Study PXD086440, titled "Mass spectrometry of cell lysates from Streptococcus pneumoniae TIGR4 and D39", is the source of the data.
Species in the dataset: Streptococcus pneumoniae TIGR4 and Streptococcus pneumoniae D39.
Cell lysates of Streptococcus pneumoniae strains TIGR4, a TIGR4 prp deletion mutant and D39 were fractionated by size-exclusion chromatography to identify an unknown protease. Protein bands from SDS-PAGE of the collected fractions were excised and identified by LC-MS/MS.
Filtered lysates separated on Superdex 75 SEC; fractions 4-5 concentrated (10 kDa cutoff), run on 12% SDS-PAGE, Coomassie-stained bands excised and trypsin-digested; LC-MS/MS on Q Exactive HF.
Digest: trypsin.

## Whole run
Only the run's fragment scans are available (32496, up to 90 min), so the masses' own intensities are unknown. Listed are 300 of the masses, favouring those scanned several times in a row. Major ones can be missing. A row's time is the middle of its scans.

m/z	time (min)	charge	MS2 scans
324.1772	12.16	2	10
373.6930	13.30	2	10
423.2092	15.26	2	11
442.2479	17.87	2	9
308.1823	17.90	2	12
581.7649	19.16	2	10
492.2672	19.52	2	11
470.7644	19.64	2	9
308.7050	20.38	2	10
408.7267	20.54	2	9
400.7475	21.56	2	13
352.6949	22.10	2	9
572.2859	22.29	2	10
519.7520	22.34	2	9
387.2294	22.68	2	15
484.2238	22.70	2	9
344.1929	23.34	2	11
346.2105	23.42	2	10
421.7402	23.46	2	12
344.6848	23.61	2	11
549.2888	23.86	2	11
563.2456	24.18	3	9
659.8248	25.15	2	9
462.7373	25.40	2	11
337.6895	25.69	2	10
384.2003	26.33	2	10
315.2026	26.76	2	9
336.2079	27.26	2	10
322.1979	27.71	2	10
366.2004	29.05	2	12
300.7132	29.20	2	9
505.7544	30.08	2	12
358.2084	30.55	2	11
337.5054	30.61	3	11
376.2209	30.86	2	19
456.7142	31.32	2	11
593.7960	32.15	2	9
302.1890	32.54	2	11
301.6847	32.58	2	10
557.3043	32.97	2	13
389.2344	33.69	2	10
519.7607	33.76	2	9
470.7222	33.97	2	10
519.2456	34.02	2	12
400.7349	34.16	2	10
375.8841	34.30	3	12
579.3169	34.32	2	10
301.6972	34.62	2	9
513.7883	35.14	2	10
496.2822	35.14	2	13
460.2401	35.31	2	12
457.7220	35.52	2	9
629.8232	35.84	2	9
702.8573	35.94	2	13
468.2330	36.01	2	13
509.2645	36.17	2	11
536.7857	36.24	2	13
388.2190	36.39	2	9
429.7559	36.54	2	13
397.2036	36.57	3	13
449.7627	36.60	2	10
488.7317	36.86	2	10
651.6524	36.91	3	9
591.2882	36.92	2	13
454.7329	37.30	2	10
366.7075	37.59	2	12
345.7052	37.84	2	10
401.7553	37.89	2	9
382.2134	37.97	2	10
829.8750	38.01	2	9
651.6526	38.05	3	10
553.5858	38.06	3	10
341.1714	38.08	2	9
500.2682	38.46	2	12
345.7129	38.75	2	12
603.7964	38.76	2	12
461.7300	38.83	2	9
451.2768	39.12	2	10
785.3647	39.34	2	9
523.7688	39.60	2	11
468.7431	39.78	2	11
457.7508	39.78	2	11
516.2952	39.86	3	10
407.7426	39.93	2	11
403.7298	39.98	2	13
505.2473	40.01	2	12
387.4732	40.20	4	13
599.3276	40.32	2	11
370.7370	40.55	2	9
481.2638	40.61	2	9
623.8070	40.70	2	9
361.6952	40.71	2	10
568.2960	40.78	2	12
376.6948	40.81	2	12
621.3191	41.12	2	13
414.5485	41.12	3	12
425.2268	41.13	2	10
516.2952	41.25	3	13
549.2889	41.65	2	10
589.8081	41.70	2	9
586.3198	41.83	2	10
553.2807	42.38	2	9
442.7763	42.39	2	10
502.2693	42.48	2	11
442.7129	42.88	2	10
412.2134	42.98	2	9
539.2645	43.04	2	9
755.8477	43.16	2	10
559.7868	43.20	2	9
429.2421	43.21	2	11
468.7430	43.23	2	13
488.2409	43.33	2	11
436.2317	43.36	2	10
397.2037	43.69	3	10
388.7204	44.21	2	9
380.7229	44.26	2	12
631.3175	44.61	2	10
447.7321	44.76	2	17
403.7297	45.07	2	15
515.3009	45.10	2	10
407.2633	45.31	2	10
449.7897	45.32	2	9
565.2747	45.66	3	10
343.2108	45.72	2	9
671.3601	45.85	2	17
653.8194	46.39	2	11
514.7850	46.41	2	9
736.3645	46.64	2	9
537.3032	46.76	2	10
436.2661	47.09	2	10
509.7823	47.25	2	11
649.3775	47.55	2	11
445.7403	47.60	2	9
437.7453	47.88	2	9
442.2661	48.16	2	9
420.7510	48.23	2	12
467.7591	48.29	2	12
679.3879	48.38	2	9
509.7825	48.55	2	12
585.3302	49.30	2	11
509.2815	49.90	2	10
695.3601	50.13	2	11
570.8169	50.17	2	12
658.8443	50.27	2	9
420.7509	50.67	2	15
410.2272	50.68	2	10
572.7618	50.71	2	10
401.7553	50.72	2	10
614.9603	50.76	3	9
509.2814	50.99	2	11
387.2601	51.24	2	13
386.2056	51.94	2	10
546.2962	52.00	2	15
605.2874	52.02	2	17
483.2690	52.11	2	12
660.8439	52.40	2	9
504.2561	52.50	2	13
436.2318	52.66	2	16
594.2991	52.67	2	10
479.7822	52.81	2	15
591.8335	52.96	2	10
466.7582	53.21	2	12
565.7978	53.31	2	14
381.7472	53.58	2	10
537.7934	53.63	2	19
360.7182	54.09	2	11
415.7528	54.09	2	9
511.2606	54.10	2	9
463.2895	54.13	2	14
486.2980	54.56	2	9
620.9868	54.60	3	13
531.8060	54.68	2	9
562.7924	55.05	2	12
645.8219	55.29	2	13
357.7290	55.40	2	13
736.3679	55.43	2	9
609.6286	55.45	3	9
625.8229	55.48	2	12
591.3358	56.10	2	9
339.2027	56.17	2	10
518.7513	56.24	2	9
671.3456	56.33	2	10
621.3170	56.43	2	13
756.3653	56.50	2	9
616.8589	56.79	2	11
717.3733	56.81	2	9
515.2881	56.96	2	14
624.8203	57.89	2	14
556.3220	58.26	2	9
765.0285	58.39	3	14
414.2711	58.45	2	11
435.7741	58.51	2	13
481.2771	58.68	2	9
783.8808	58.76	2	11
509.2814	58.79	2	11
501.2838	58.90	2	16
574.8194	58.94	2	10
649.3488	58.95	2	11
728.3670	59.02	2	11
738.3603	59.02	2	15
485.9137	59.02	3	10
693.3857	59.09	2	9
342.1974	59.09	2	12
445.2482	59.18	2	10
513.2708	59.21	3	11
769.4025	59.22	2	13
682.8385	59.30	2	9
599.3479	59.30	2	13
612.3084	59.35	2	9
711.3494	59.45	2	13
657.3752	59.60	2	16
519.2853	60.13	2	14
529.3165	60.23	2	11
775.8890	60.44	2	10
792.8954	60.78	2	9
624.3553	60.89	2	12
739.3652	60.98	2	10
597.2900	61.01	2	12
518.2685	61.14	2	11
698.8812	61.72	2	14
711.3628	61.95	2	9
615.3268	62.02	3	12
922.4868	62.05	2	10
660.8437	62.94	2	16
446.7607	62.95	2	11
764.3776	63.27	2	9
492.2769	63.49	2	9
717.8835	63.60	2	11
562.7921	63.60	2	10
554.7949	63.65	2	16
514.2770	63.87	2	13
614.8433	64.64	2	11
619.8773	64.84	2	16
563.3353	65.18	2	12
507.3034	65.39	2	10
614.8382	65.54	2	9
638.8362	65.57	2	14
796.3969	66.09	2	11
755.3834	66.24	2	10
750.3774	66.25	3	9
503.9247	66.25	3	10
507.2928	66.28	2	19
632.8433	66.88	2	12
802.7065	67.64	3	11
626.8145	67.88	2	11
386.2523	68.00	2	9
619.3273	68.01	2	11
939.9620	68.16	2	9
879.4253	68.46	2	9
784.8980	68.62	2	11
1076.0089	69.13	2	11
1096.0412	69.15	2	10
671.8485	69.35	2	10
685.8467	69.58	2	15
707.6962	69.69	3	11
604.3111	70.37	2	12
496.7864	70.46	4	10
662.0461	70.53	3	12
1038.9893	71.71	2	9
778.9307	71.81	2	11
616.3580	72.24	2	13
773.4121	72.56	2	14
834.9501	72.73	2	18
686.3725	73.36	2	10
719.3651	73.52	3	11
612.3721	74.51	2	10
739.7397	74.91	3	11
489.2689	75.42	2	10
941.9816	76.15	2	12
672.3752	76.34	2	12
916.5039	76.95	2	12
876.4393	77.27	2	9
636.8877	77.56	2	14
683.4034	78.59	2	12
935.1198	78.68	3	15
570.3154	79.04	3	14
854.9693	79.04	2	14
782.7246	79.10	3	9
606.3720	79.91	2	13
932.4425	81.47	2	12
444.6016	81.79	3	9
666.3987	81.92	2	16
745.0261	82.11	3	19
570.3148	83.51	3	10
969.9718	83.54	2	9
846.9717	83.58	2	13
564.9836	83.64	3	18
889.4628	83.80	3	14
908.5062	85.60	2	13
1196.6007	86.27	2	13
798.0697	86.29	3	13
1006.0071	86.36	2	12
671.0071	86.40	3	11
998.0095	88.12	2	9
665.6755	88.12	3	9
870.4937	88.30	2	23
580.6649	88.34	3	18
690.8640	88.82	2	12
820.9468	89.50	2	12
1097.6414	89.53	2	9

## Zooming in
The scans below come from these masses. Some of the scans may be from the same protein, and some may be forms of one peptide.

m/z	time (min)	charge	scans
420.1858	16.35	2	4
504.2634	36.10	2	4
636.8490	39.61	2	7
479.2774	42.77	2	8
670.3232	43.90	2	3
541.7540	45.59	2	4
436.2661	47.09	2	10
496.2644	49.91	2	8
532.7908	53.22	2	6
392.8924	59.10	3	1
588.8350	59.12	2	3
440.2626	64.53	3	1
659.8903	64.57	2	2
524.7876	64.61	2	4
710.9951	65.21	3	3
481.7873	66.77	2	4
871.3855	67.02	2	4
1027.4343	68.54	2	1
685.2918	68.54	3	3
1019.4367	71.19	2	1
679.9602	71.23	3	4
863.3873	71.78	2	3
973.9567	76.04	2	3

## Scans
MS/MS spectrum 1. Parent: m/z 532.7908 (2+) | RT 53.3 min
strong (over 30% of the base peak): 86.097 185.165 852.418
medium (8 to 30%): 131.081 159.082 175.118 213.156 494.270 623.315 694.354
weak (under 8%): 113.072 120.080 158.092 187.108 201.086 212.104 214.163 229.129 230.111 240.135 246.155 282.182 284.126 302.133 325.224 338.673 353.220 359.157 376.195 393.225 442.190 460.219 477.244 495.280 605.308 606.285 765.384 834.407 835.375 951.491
Likeliest peptide: LVSAAETFAR [99%]
Fragment ions:
* 86.10 = imm(L/I)
* 120.08 = imm(F)
* 158.09 = y_1-NH3
* 175.12 = y_1
* 185.17 = a_2
* 187.11 = VS internal
* 201.09 = AE internal
* 212.10 = SAA-H2O internal
* 213.16 = b_2
* 229.13 = y_2-NH3
* 230.11 = SAA internal
* 246.16 = y_2
* 282.18 = b_3-H2O
* 302.13 = AET internal
* 338.67 = y_6-H2O 2+
* 353.22 = b_4-H2O
* 359.16 = SAAE internal
* 376.20 = y_3-NH3
* 393.23 = y_3
* 477.24 = y_4-NH3
* 494.27 = y_4
* 605.31 = y_5-H2O
* 606.29 = y_5-NH3
* 623.32 = y_5
* 694.35 = y_6
* 765.38 = y_7
* 834.41 = y_8-H2O
* 852.42 = y_8
* 951.49 = y_9

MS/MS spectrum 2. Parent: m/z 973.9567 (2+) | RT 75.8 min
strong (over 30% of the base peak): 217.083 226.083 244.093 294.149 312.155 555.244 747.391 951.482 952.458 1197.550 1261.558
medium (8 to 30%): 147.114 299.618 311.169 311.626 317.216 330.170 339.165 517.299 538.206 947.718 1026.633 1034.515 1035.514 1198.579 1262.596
Likeliest peptide: ENIDTLYM(ox)GFTEAEAVK [90%]
Fragment ions:
* 147.11 = y_1
* 217.08 = DT internal
* 226.08 = b_2-H2O
* 244.09 = b_2
* 317.22 = y_3
* 339.17 = b_3-H2O
* 517.30 = y_5
* 555.24 = b_5-H2O
* 747.39 = y_7
* 951.48 = y_9
* 1034.52 = y_10-CH4SO
* 1035.51 = y_10-CH4SO M+1

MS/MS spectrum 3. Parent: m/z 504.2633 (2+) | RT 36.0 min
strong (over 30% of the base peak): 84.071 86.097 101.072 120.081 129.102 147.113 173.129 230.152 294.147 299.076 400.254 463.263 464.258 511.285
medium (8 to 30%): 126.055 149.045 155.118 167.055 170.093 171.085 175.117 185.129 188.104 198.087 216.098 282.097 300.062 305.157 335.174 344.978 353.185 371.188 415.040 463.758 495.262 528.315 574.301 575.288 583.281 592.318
Likeliest peptide: QSSIQGIM(ox)K [99%]
Fragment ions:
* 86.10 = imm(L/I)
* 101.07 = a_1
* 129.10 = y_1-H2O
* 147.11 = y_1
* 188.10 = a_2
* 198.09 = b_2-H2O
* 216.10 = b_2
* 230.15 = y_2-CH4SO
* 294.15 = y_2
* 400.25 = y_4-CH4SO
* 464.26 = y_4
* 495.26 = prec-H2O 2+
* 528.32 = y_5-CH4SO
* 575.29 = y_5-NH3
* 583.28 = b_6-H2O
* 592.32 = y_5

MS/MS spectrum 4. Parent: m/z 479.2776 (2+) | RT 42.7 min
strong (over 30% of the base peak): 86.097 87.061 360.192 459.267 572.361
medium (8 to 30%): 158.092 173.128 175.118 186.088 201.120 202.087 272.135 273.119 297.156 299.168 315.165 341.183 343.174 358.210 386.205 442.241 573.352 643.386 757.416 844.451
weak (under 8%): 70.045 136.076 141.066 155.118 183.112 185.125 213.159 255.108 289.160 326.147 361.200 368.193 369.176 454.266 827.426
Likeliest peptide: LSNAIVANR [99%]
Fragment ions:
* 86.10 = imm(L/I)
* 158.09 = y_1-NH3
* 173.13 = a_2
* 175.12 = y_1
* 183.11 = b_2-H2O
* 186.09 = NA internal
* 201.12 = b_2
* 213.16 = IV internal
* 255.11 = SNA-H2O internal
* 272.14 = y_2-NH3
* 273.12 = SNA internal
* 289.16 = y_2
* 297.16 = b_3-H2O
* 299.17 = NAI internal
* 315.17 = b_3
* 343.17 = y_3-NH3
* 358.21 = a_4
* 368.19 = b_4-H2O
* 369.18 = b_4-NH3
* 386.21 = b_4
* 442.24 = y_4-NH3
* 459.27 = y_4
* 643.39 = y_6
* 827.43 = y_8-NH3
* 844.45 = y_8

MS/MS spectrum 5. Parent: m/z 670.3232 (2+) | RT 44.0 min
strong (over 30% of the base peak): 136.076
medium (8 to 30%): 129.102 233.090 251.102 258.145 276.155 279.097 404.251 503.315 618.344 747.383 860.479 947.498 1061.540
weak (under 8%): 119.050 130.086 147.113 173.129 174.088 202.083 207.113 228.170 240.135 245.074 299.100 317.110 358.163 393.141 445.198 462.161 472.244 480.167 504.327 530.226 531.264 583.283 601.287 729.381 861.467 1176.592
Likeliest peptide: YDNSLEDVKEK [99%]
Fragment ions:
* 129.10 = y_1-H2O
* 130.09 = y_1-NH3
* 136.08 = imm(Y)
* 147.11 = y_1
* 174.09 = NS-CO internal
* 202.08 = NS internal
* 228.17 = VK internal
* 245.07 = ED internal
* 251.10 = a_2
* 258.15 = y_2-H2O
* 276.16 = y_2
* 279.10 = b_2
* 299.10 = DNS-H2O internal
* 317.11 = DNS internal
* 358.16 = LED internal
* 393.14 = b_3
* 404.25 = y_3
* 462.16 = b_4-H2O
* 480.17 = b_4
* 503.32 = y_4
* 618.34 = y_5
* 729.38 = y_6-H2O
* 747.38 = y_6
* 860.48 = y_7
* 947.50 = y_8
* 1061.54 = y_9
* 1176.59 = y_10

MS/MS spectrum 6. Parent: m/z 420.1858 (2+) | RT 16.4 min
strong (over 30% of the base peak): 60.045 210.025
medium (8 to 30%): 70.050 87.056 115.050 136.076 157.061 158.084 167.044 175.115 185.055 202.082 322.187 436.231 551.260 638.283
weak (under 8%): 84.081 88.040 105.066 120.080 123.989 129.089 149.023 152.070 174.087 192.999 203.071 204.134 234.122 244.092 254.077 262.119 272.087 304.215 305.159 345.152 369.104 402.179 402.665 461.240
Likeliest peptide: SNSDNFR [99%]
Fragment ions:
* 60.05 = a_1
* 87.06 = imm(N)
* 88.04 = imm(D)
* 120.08 = imm(F)
* 174.09 = a_2
* 185.06 = b_2-NH3
* 202.08 = b_2
* 272.09 = b_3-NH3
* 305.16 = y_2-NH3
* 322.19 = y_2
* 436.23 = y_3
* 551.26 = y_4
* 638.28 = y_5

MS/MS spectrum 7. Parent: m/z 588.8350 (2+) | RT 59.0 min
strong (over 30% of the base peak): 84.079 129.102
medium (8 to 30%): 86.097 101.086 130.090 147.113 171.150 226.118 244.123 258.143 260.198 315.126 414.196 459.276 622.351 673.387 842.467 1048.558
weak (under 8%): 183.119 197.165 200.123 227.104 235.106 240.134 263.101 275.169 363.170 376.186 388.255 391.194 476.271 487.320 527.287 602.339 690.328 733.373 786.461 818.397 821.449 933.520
Likeliest peptide: KDFIADQVLK [99%]
Fragment ions:
* 84.08 = imm(K-NH3)
* 86.10 = imm(L/I)
* 129.10 = y_1-H2O
* 147.11 = y_1
* 226.12 = b_2-H2O
* 227.10 = b_2-NH3
* 244.12 = b_2
* 260.20 = y_2
* 315.13 = ADQ internal
* 376.19 = DFI internal
* 391.19 = b_3
* 414.20 = ADQV internal
* 487.32 = y_4
* 602.34 = y_5
* 673.39 = y_6
* 690.33 = b_6
* 786.46 = y_7
* 818.40 = b_7
* 933.52 = y_8
* 1048.56 = y_9
Probably mixed in: KVVISGSGNVAQYALQK (3+), giving y_2 275.17, y_3 388.26, y_5 622.35, y_7 821.45, b_9 842.47

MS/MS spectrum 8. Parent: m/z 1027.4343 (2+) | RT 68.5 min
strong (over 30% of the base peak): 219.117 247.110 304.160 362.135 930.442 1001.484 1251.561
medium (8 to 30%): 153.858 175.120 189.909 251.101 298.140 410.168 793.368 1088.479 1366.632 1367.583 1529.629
Likeliest peptide: M(ox)VDYYDYSAHNIFDER [90%]
Fragment ions:
* 175.12 = y_1
* 219.12 = a_2
* 247.11 = b_2
* 251.10 = YS internal
* 298.14 = b_3-CH4SO
* 304.16 = y_2
* 362.14 = b_3
* 930.44 = y_7
* 1001.48 = y_8
* 1251.56 = y_10

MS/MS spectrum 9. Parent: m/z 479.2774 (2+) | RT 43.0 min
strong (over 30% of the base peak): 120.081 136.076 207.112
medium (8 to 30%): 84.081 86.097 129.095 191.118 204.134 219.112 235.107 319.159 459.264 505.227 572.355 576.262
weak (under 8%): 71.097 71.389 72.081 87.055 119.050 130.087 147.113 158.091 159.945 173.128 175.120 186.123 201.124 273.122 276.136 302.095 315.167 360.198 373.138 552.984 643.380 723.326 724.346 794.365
The same precursor as scan 4 and at about the same time. The peaks in common include that scan's b_2, b_3, y_1, y_4 and y_6.
Likeliest peptide: LSNAIVANR [99%]
Fragment ions:
* 72.08 = imm(V)
* 86.10 = imm(L/I)
* 87.06 = imm(N)
* 158.09 = y_1-NH3
* 173.13 = a_2
* 175.12 = y_1
* 201.12 = b_2
* 315.17 = b_3
* 360.20 = y_3
* 459.26 = y_4
* 572.36 = y_5
* 643.38 = y_6
Probably mixed in: YAFAGEDGK (2+), giving y_1 147.11, y_2 204.13, b_2 235.11, y_3 319.16, y_5 505.23, y_6 576.26, y_8 794.37

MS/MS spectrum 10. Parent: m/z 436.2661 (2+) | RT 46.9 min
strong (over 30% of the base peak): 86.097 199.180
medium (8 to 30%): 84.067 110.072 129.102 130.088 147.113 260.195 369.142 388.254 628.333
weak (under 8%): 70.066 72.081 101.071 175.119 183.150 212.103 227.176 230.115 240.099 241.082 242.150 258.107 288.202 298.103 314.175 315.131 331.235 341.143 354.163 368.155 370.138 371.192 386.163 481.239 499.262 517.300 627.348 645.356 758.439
Likeliest peptide: LLQEGALK [80%]; alternatively LLQEGAIK [15%]
These differ only by I and L, which have the same mass.
Fragment ions under the best match:
* 86.10 = imm(L/I)
* 101.07 = imm(Q)
* 129.10 = y_1-H2O
* 130.09 = y_1-NH3
* 147.11 = y_1
* 199.18 = a_2
* 227.18 = b_2
* 230.12 = QE-CO internal
* 240.10 = QE-H2O internal
* 242.15 = LQ internal
* 258.11 = QE internal
* 260.20 = y_2
* 314.18 = y_6-H2O 2+
* 315.13 = QEG internal
* 331.24 = y_3
* 371.19 = LQE internal
* 386.16 = QEGA internal
* 388.25 = y_4
* 517.30 = y_5
* 627.35 = y_6-H2O
* 628.33 = y_6-NH3
* 645.36 = y_6
* 758.44 = y_7

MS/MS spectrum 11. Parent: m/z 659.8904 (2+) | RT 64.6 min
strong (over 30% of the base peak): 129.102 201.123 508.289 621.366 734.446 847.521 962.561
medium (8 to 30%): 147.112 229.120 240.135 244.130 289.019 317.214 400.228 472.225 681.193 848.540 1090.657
Likeliest peptide: VEKDIIIGIYR [99%]
Fragment ions:
* 201.12 = a_2
* 229.12 = b_2
* 244.13 = KD internal
* 508.29 = y_4
* 621.37 = y_5
* 734.45 = y_6
* 962.56 = y_8
* 1090.66 = y_9

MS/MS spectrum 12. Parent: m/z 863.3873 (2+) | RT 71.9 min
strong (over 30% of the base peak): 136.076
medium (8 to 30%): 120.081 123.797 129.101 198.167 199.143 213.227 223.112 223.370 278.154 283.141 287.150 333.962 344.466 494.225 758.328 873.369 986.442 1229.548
Likeliest peptide: VSYFNELDTYSEMK [90%]
Fragment ions:
* 120.08 = imm(F)
* 129.10 = y_1-H2O
* 136.08 = imm(Y)
* 278.15 = y_2
* 494.23 = y_4
* 758.33 = y_6
* 873.37 = y_7
* 986.44 = y_8
* 1229.55 = y_10

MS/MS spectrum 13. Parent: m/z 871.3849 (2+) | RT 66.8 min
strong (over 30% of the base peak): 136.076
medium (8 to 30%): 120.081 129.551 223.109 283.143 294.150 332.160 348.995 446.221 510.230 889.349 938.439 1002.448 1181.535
Against scan 12, this peptide measures about 16.00 Da heavier. Moved by the same mass: that scan's y_2 to 294.15, y_4 to 510.23, y_7 to 889.35, y_8 to 1002.45.
Likeliest peptide: VSYFNELDTYSEM(ox)K [90%]
Fragment ions:
* 120.08 = imm(F)
* 136.08 = imm(Y)
* 294.15 = y_2
* 332.16 = b_3-H2O
* 446.22 = y_4-CH4SO
* 510.23 = y_4
* 889.35 = y_7
* 1002.45 = y_8
* 1181.54 = y_10-CH4SO

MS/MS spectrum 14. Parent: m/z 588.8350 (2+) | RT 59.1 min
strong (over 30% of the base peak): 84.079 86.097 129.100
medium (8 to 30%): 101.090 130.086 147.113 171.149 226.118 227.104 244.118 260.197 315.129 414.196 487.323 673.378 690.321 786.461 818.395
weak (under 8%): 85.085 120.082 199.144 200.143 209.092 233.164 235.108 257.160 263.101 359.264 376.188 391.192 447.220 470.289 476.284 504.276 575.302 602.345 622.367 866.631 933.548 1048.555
The same precursor as scan 7 and at about the same time. Shared peaks include that scan's b_7, y_1, y_2, y_4, y_5, y_6, y_7 and y_9.
Likeliest peptide: KDFIADQVLK [99%]
Fragment ions:
* 84.08 = imm(K-NH3)
* 86.10 = imm(L/I)
* 120.08 = imm(F)
* 129.10 = y_1-H2O
* 130.09 = y_1-NH3
* 147.11 = y_1
* 226.12 = b_2-H2O
* 227.10 = b_2-NH3
* 260.20 = y_2
* 263.10 = DF internal
* 315.13 = ADQ internal
* 359.26 = y_3
* 391.19 = b_3
* 414.20 = ADQV internal
* 447.22 = DFIA internal
* 470.29 = y_4-NH3
* 476.28 = a_4
* 487.32 = y_4
* 504.28 = b_4
* 575.30 = b_5
* 602.35 = y_5
* 673.38 = y_6
* 786.46 = y_7
* 818.40 = b_7
* 933.55 = y_8
* 1048.56 = y_9

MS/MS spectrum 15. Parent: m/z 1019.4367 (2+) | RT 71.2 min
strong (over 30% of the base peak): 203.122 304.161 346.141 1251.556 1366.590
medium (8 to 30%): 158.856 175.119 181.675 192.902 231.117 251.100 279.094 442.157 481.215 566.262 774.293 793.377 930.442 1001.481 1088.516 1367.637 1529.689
Against scan 8, the neutral mass is about 16.00 Da lighter. Recurring here: that scan's y_1, y_2, y_7, y_8 and y_10. Shifted by that mass: that scan's b_2 to 231.12, b_3 to 346.14.
Likeliest peptide: MVDYYDYSAHNIFDER [99%]
Fragment ions:
* 175.12 = y_1
* 203.12 = a_2
* 231.12 = b_2
* 304.16 = y_2
* 346.14 = b_3
* 442.16 = DYY internal
* 566.26 = y_4
* 793.38 = y_6
* 930.44 = y_7
* 1001.48 = y_8
* 1088.52 = y_9
* 1251.56 = y_10
* 1366.59 = y_11
* 1529.69 = y_12

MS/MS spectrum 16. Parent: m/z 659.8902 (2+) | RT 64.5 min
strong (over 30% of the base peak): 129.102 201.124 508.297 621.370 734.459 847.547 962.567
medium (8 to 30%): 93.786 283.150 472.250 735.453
The same precursor as scan 11 and at about the same time. Shared peaks include that scan's y_4, y_5, y_6 and y_8.
Likeliest peptide: VEKDIIIGIYR [99%]
Fragment ions:
* 201.12 = a_2
* 508.30 = y_4
* 621.37 = y_5
* 734.46 = y_6
* 847.55 = y_7
* 962.57 = y_8

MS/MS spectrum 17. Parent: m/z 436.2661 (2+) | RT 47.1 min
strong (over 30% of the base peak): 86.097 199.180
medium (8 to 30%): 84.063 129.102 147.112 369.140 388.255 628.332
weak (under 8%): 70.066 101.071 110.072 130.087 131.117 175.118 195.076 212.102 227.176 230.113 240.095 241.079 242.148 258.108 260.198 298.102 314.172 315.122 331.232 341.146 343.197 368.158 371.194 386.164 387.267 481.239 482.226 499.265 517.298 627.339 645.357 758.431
Likeliest peptide: LLQEGALK [80%]; alternatively LLQEGAIK [15%]
These differ only by I and L, which have the same mass.
Fragment ions under the best match:
* 86.10 = imm(L/I)
* 101.07 = imm(Q)
* 129.10 = y_1-H2O
* 130.09 = y_1-NH3
* 147.11 = y_1
* 199.18 = a_2
* 227.18 = b_2
* 230.11 = QE-CO internal
* 242.15 = LQ internal
* 258.11 = QE internal
* 260.20 = y_2
* 314.17 = y_6-H2O 2+
* 331.23 = y_3
* 371.19 = LQE internal
* 386.16 = QEGA internal
* 388.26 = y_4
* 517.30 = y_5
* 627.34 = y_6-H2O
* 628.33 = y_6-NH3
* 645.36 = y_6
* 758.43 = y_7

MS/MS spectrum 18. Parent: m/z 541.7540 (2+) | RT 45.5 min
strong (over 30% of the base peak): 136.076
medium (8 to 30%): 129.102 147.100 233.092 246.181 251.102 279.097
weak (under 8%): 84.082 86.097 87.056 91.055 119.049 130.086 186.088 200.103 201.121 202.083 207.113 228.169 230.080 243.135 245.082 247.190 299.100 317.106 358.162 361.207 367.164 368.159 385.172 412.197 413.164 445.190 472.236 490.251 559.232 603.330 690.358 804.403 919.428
Compared with scan 5, this peptide measures about 257.14 Da lighter. Recurring here: scan 5's b_2. Shifted by that mass: scan 5's y_4 to 246.18 (y_2 here), y_5 to 361.21 (y_3 here), y_6 to 490.25 (y_4 here), y_7 to 603.33 (y_5 here), y_8 to 690.36 (y_6 here).
Likeliest peptide: YDNSLEDVK [99%]
Fragment ions:
* 84.08 = imm(K-NH3)
* 86.10 = imm(L/I)
* 87.06 = imm(N)
* 129.10 = y_1-H2O
* 130.09 = y_1-NH3
* 136.08 = imm(Y)
* 201.12 = SL internal
* 202.08 = NS internal
* 228.17 = y_2-H2O
* 246.18 = y_2
* 251.10 = a_2
* 279.10 = b_2
* 299.10 = DNS-H2O internal
* 317.11 = DNS internal
* 358.16 = LED internal
* 361.21 = y_3
* 445.19 = SLED internal
* 472.24 = y_4-H2O
* 490.25 = y_4
* 603.33 = y_5
* 690.36 = y_6
* 804.40 = y_7
* 919.43 = y_8

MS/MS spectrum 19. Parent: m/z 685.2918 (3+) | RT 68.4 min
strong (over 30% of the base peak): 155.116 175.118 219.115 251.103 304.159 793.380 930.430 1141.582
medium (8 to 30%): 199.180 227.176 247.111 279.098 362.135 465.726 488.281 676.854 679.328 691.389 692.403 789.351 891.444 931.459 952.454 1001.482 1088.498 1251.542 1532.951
The same neutral mass as scan 8, in a different charge state and at about the same time. Shared peaks include that scan's b_2, b_3, y_1, y_2, y_7 and y_8.
Likeliest peptide: M(ox)VDYYDYSAHNIFDER [99%]
Fragment ions:
* 175.12 = y_1
* 219.12 = a_2
* 247.11 = b_2
* 251.10 = YS internal
* 279.10 = DY internal
* 304.16 = y_2
* 362.14 = b_3
* 465.73 = y_7 2+
* 679.33 = y_5
* 793.38 = y_6
* 930.43 = y_7
* 1001.48 = y_8
* 1088.50 = y_9

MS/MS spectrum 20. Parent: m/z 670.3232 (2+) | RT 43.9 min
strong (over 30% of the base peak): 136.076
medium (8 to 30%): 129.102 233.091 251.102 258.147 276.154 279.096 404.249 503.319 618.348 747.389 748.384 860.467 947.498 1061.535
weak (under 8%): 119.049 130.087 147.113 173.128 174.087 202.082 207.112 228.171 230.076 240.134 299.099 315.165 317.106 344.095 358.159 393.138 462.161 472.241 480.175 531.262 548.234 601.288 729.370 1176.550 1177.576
Same precursor as scan 5 and at about the same time. Shared peaks include scan 5's y_2, y_3, y_4, y_5, y_6, y_7, y_8 and y_9.
Likeliest peptide: YDNSLEDVKEK [99%]
Fragment ions:
* 129.10 = y_1-H2O
* 130.09 = y_1-NH3
* 136.08 = imm(Y)
* 147.11 = y_1
* 174.09 = NS-CO internal
* 202.08 = NS internal
* 228.17 = VK internal
* 230.08 = DN internal
* 251.10 = a_2
* 258.15 = y_2-H2O
* 276.15 = y_2
* 279.10 = b_2
* 299.10 = DNS-H2O internal
* 315.17 = NSL internal
* 317.11 = DNS internal
* 358.16 = LED internal
* 393.14 = b_3
* 404.25 = y_3
* 462.16 = b_4-H2O
* 472.24 = EDVK internal
* 480.18 = b_4
* 503.32 = y_4
* 618.35 = y_5
* 729.37 = y_6-H2O
* 747.39 = y_6
* 860.47 = y_7
* 947.50 = y_8
* 1061.54 = y_9

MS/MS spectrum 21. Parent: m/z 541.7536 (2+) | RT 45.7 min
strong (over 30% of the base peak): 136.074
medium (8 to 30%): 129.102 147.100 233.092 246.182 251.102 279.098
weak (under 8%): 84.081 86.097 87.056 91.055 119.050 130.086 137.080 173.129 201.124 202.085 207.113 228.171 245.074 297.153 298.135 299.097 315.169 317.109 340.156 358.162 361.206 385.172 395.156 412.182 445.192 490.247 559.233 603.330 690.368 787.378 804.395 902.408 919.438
Same precursor as scan 18 and at about the same time. The peaks in common include scan 18's b_2, y_2, y_3, y_4, y_5, y_6, y_7 and y_8.
Likeliest peptide: YDNSLEDVK [99%]
Fragment ions:
* 84.08 = imm(K-NH3)
* 86.10 = imm(L/I)
* 87.06 = imm(N)
* 129.10 = y_1-H2O
* 130.09 = y_1-NH3
* 136.07 = imm(Y)
* 137.08 = imm(Y) M+1
* 173.13 = SL-CO internal
* 201.12 = SL internal
* 228.17 = y_2-H2O
* 245.07 = ED internal
* 246.18 = y_2
* 251.10 = a_2
* 279.10 = b_2
* 299.10 = DNS-H2O internal
* 317.11 = DNS internal
* 358.16 = LED internal
* 361.21 = y_3
* 445.19 = SLED internal
* 490.25 = y_4
* 603.33 = y_5
* 690.37 = y_6
* 787.38 = y_7-NH3
* 804.40 = y_7
* 902.41 = y_8-NH3
* 919.44 = y_8

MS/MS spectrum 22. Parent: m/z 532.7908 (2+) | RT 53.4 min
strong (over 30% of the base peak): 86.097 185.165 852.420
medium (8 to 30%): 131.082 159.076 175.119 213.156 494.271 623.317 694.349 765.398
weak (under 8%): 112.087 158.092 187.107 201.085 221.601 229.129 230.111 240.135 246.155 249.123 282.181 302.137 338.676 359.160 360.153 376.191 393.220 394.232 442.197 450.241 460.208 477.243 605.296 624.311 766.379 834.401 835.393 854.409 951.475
The same precursor as scan 1 and at about the same time. The peaks in common include scan 1's y_2, y_3, y_4, y_5, y_6, y_7, y_8 and y_9.
Likeliest peptide: LVSAAETFAR [99%]
Fragment ions:
* 86.10 = imm(L/I)
* 112.09 = imm(R-NH3)
* 131.08 = SA-CO internal
* 158.09 = y_1-NH3
* 159.08 = SA internal
* 175.12 = y_1
* 185.17 = a_2
* 187.11 = VS internal
* 201.09 = AE internal
* 213.16 = b_2
* 229.13 = y_2-NH3
* 230.11 = SAA internal
* 246.16 = y_2
* 249.12 = TF internal
* 282.18 = b_3-H2O
* 338.68 = y_6-H2O 2+
* 376.19 = y_3-NH3
* 393.22 = y_3
* 477.24 = y_4-NH3
* 494.27 = y_4
* 605.30 = y_5-H2O
* 623.32 = y_5
* 694.35 = y_6
* 765.40 = y_7
* 834.40 = y_8-H2O
* 835.39 = y_8-NH3
* 852.42 = y_8
* 951.48 = y_9

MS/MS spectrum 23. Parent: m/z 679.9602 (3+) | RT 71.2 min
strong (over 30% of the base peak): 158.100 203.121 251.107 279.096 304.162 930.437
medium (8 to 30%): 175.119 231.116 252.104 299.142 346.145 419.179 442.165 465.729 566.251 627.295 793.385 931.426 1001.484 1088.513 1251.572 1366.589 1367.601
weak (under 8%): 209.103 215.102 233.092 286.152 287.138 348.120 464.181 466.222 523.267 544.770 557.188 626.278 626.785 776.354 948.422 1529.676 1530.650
Same neutral mass as scan 15, at another charge and at about the same time. Recurring here: that scan's y_4, y_6, y_7, y_8, y_9, y_10, y_11 and y_12.
Likeliest peptide: MVDYYDYSAHNIFDER [99%]
Fragment ions:
* 175.12 = y_1
* 203.12 = a_2
* 209.10 = AH internal
* 215.10 = VD internal
* 231.12 = b_2
* 279.10 = DY internal
* 286.15 = y_2-H2O
* 287.14 = y_2-NH3
* 304.16 = y_2
* 346.15 = b_3
* 442.17 = DYY internal
* 465.73 = y_7 2+
* 544.77 = y_9 2+
* 557.19 = DYYD internal
* 566.25 = y_4
* 776.35 = y_6-NH3
* 793.39 = y_6
* 930.44 = y_7
* 1001.48 = y_8
* 1088.51 = y_9
* 1251.57 = y_10
* 1366.59 = y_11
* 1367.60 = y_11 M+1
* 1529.68 = y_12

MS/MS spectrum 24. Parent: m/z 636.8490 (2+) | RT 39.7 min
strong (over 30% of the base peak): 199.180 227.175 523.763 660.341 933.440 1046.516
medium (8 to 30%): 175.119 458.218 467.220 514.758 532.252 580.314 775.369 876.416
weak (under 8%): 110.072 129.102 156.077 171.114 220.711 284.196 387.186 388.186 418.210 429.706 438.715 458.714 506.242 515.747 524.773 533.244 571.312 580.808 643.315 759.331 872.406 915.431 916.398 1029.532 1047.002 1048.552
Likeliest peptide: IILGTDKNNER [99%]
Fragment ions:
* 171.11 = LG internal
* 175.12 = y_1
* 199.18 = a_2
* 227.18 = b_2
* 284.20 = ILG internal
* 387.19 = LGTD internal
* 388.19 = y_6 2+
* 418.21 = y_3
* 429.71 = y_7-H2O 2+
* 438.72 = y_7 2+
* 458.22 = y_8-H2O 2+
* 458.71 = y_8-NH3 2+
* 467.22 = y_8 2+
* 514.76 = y_9-H2O 2+
* 523.76 = y_9 2+
* 532.25 = y_4
* 571.31 = y_10-H2O 2+
* 580.31 = y_10 2+
* 643.32 = y_5-NH3
* 660.34 = y_5
* 775.37 = y_6
* 876.42 = y_7
* 915.43 = y_8-H2O
* 916.40 = y_8-NH3
* 933.44 = y_8
* 1046.52 = y_9

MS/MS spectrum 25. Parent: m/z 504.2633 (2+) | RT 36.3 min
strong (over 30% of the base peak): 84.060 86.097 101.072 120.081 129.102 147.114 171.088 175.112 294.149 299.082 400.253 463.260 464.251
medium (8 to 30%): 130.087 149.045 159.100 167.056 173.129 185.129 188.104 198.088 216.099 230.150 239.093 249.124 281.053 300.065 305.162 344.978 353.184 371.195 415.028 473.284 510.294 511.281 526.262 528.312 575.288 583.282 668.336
The same precursor as scan 3 and at about the same time. Shared peaks include that scan's b_2, y_1, y_2 and y_4.
Likeliest peptide: QSSIQGIM(ox)K [99%]
Fragment ions:
* 86.10 = imm(L/I)
* 101.07 = a_1
* 129.10 = y_1-H2O
* 130.09 = y_1-NH3
* 147.11 = y_1
* 188.10 = a_2
* 198.09 = b_2-H2O
* 216.10 = b_2
* 230.15 = y_2-CH4SO
* 294.15 = y_2
* 400.25 = y_4-CH4SO
* 464.25 = y_4
* 526.26 = b_5-H2O
* 528.31 = y_5-CH4SO
* 575.29 = y_5-NH3
* 583.28 = b_6-H2O

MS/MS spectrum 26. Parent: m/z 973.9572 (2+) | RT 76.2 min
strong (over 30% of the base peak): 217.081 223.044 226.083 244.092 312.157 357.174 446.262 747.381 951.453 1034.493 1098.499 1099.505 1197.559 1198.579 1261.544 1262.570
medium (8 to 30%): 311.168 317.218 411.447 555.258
Same precursor as scan 2 and at about the same time. Shared peaks include scan 2's b_2, y_3 and y_7.
Likeliest peptide: ENIDTLYM(ox)GFTEAEAVK [90%]
Fragment ions:
* 226.08 = b_2-H2O
* 244.09 = b_2
* 317.22 = y_3
* 357.17 = b_3
* 446.26 = y_4
* 747.38 = y_7
* 1098.50 = y_10
* 1099.51 = y_10 M+1

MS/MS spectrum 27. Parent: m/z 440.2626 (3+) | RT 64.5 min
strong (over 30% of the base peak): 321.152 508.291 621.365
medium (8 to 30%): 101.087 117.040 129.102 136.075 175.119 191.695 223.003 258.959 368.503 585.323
Likeliest peptide: VEKDIIIGIYR [90%]
Fragment ions:
* 136.08 = imm(Y)
* 175.12 = y_1
* 321.15 = y_2-NH3
* 508.29 = y_4
* 585.32 = b_5
* 621.37 = y_5

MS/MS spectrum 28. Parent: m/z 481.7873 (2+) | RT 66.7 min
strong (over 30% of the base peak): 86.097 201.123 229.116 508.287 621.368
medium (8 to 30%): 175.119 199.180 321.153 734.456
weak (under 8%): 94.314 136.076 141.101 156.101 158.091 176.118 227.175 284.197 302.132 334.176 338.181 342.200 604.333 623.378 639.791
Relative to scan 16, this peptide measures about 356.21 Da lighter. Recurring here: that scan's y_4, y_5 and y_6.
Likeliest peptide: DIIIGIYR [99%]
Fragment ions:
* 86.10 = imm(L/I)
* 136.08 = imm(Y)
* 158.09 = y_1-NH3
* 175.12 = y_1
* 199.18 = II-CO internal
* 201.12 = a_2
* 227.18 = II internal
* 229.12 = b_2
* 284.20 = IIG internal
* 321.15 = y_2-NH3
* 334.18 = GIY internal
* 338.18 = y_2
* 342.20 = b_3
* 508.29 = y_4
* 621.37 = y_5
* 734.46 = y_6

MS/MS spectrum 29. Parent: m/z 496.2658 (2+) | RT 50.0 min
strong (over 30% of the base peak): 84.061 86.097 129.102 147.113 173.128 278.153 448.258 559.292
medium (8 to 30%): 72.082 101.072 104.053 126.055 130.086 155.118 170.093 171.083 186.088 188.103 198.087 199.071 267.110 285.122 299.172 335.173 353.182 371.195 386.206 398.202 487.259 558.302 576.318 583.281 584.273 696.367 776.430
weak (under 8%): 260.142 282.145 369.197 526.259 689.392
Compared with scan 3, the neutral mass is about 16.00 Da lighter. Recurring here: scan 3's y_1. Moved by the same mass: scan 3's y_2 to 278.15, y_4 to 448.26, y_5 to 576.32.
Likeliest peptide: QSSIQGIMK [99%]
Fragment ions:
* 86.10 = imm(L/I)
* 101.07 = a_1
* 104.05 = imm(M)
* 129.10 = y_1-H2O
* 130.09 = y_1-NH3
* 147.11 = y_1
* 186.09 = QG internal
* 188.10 = a_2
* 198.09 = b_2-H2O
* 199.07 = b_2-NH3
* 260.14 = y_2-H2O
* 278.15 = y_2
* 285.12 = b_3-H2O
* 299.17 = IQG internal
* 386.21 = SIQG internal
* 398.20 = b_4-H2O
* 448.26 = y_4
* 487.26 = prec-H2O 2+
* 526.26 = b_5-H2O
* 559.29 = y_5-NH3
* 576.32 = y_5
* 583.28 = b_6-H2O
* 584.27 = b_6-NH3
* 696.37 = b_7-H2O
* 776.43 = y_7

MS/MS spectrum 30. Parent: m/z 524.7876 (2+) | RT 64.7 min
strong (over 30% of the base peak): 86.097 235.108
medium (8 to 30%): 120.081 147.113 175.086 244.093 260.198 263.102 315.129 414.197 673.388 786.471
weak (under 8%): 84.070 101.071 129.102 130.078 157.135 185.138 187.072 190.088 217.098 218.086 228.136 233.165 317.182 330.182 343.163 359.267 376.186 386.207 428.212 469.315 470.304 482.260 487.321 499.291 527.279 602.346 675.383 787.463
Relative to scan 7, the neutral mass is about 128.09 Da lighter. The peaks in common include scan 7's y_1, y_2, y_4, y_5, y_6 and y_7. Moved by the same mass: scan 7's b_3 to 263.10 (b_2 here).
Likeliest peptide: DFIADQVLK [99%]
Fragment ions:
* 86.10 = imm(L/I)
* 101.07 = imm(Q)
* 120.08 = imm(F)
* 129.10 = y_1-H2O
* 147.11 = y_1
* 187.07 = AD internal
* 228.14 = QV internal
* 235.11 = a_2
* 244.09 = DQ internal
* 260.20 = y_2
* 263.10 = b_2
* 315.13 = ADQ internal
* 343.16 = DQV internal
* 359.27 = y_3
* 376.19 = b_3
* 414.20 = ADQV internal
* 428.21 = IADQ internal
* 469.32 = y_4-H2O
* 487.32 = y_4
* 602.35 = y_5
* 673.39 = y_6
* 786.47 = y_7

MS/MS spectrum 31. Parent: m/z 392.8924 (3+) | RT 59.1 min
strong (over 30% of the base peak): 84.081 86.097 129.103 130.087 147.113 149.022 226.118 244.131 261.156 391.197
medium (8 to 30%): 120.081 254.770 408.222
The same neutral mass as scan 7, at another charge and at about the same time. Recurring here: scan 7's b_2, b_3 and y_1.
Likeliest peptide: KDFIADQVLK [90%]
Fragment ions:
* 84.08 = imm(K-NH3)
* 86.10 = imm(L/I)
* 120.08 = imm(F)
* 129.10 = y_1-H2O
* 130.09 = y_1-NH3
* 147.11 = y_1
* 226.12 = b_2-H2O
* 244.13 = b_2
* 391.20 = b_3

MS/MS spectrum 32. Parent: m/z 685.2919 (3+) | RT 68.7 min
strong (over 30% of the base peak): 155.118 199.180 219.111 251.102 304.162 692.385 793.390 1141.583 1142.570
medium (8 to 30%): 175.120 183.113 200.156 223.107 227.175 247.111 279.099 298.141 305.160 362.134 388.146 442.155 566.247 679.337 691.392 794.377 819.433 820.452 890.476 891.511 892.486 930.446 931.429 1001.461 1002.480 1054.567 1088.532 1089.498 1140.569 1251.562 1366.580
The same neutral mass as scan 8, in a different charge state and at about the same time. Shared peaks include scan 8's b_2, b_3, y_1, y_2, y_7 and y_10.
Likeliest peptide: M(ox)VDYYDYSAHNIFDER [99%]
Fragment ions:
* 175.12 = y_1
* 183.11 = b_2-CH4SO
* 247.11 = b_2
* 298.14 = b_3-CH4SO
* 304.16 = y_2
* 362.13 = b_3
* 566.25 = y_4
* 679.34 = y_5
* 793.39 = y_6
* 930.45 = y_7
* 1001.46 = y_8
* 1088.53 = y_9
* 1251.56 = y_10
* 1366.58 = y_11

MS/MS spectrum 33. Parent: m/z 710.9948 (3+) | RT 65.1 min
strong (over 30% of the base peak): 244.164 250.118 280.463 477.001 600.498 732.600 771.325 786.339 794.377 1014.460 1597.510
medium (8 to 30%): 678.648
Likeliest peptide: IGSHYNNPSFGYGGYC(cam)LPK [60%]
Fragment ions:
* 244.16 = y_2
* 786.34 = b_7
* 794.38 = y_7
* 1014.46 = y_9

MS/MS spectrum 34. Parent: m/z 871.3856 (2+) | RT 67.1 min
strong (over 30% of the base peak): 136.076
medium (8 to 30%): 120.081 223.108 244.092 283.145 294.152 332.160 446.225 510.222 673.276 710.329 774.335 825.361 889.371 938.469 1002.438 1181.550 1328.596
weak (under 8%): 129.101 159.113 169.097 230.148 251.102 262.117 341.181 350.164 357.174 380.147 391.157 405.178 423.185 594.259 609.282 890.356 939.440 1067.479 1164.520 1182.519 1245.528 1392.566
The same precursor as scan 13 and at about the same time. Shared peaks include scan 13's y_2, y_4 and y_8.
Likeliest peptide: VSYFNELDTYSEM(ox)K [99%]
Fragment ions:
* 120.08 = imm(F)
* 129.10 = y_1-H2O
* 136.08 = imm(Y)
* 159.11 = a_2
* 169.10 = b_2-H2O
* 223.11 = SY-CO internal
* 230.15 = y_2-CH4SO
* 244.09 = NE internal
* 251.10 = SY internal
* 262.12 = FN internal
* 294.15 = y_2
* 332.16 = b_3-H2O
* 350.16 = b_3
* 357.17 = NEL internal
* 380.15 = DTY internal
* 391.16 = FNE internal
* 405.18 = y_3-H2O
* 423.19 = y_3
* 446.23 = y_4-CH4SO
* 510.22 = y_4
* 594.26 = b_5-NH3
* 609.28 = y_5-CH4SO
* 673.28 = y_5
* 710.33 = y_6-CH4SO
* 774.34 = y_6
* 825.36 = y_7-CH4SO
* 889.37 = y_7
* 1002.44 = y_8
* 1245.53 = y_10
* 1328.60 = y_11-CH4SO

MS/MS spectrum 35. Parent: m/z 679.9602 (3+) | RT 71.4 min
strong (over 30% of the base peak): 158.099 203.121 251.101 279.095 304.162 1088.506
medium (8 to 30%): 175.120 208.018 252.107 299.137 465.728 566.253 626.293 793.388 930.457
The same precursor as scan 23 and at about the same time. Shared peaks include that scan's y_1, y_2, y_4, y_6, y_7, y_7 2+ and y_9.
Likeliest peptide: MVDYYDYSAHNIFDER [90%]
Fragment ions:
* 175.12 = y_1
* 203.12 = a_2
* 304.16 = y_2
* 465.73 = y_7 2+
* 566.25 = y_4
* 626.29 = y_10 2+
* 793.39 = y_6
* 930.46 = y_7
* 1088.51 = y_9

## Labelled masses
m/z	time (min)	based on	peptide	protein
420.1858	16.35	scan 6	SNSDNFR	cps2K
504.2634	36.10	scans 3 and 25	QSSIQGIM(ox)K	cps2K
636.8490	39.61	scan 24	IILGTDKNNER	cps2K
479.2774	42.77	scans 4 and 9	LSNAIVANR	cps2K
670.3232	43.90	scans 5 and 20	YDNSLEDVKEK	cps2K
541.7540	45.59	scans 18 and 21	YDNSLEDVK	cps2K
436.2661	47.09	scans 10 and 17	LLQEGALK (I or L uncertain)	cps2K
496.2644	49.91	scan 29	QSSIQGIMK	cps2K
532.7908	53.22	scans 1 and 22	LVSAAETFAR	cps2K
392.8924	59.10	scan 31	KDFIADQVLK	cps2K
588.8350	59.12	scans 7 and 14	KDFIADQVLK	cps2K
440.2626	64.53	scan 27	VEKDIIIGIYR	cps2K
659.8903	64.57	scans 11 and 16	VEKDIIIGIYR	cps2K
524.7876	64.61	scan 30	DFIADQVLK	cps2K
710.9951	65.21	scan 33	IGSHYNNPSFGYGGYC(cam)LPK (uncertain)	cps2K, if the peptide is right
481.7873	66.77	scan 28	DIIIGIYR	cps2K
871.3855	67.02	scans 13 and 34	VSYFNELDTYSEM(ox)K	cps2K
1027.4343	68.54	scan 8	M(ox)VDYYDYSAHNIFDER	cps2K
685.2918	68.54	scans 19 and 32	M(ox)VDYYDYSAHNIFDER	cps2K
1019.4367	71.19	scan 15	MVDYYDYSAHNIFDER	cps2K
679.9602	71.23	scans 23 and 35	MVDYYDYSAHNIFDER	cps2K
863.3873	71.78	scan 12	VSYFNELDTYSEMK	cps2K
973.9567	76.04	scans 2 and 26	ENIDTLYM(ox)GFTEAEAVK	cps2K

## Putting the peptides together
- Scans 1, 2, 3, 4, 5, 6, 7, 8, 9, 10, 11, 12, 13, 14, 15, 16, 17, 18, 19, 20, 21, 22, 23, 24, 25, 26, 27, 28, 29, 30, 31, 32, 34 and 35: 15 peptides of UDP-glucose 6-dehydrogenase (cps2K, Q9ZIH8). These scans cover residues 158-203, 214-227, 290-326, 331-346 and 383-402 of its 412 residues. Scan 33 may belong here too.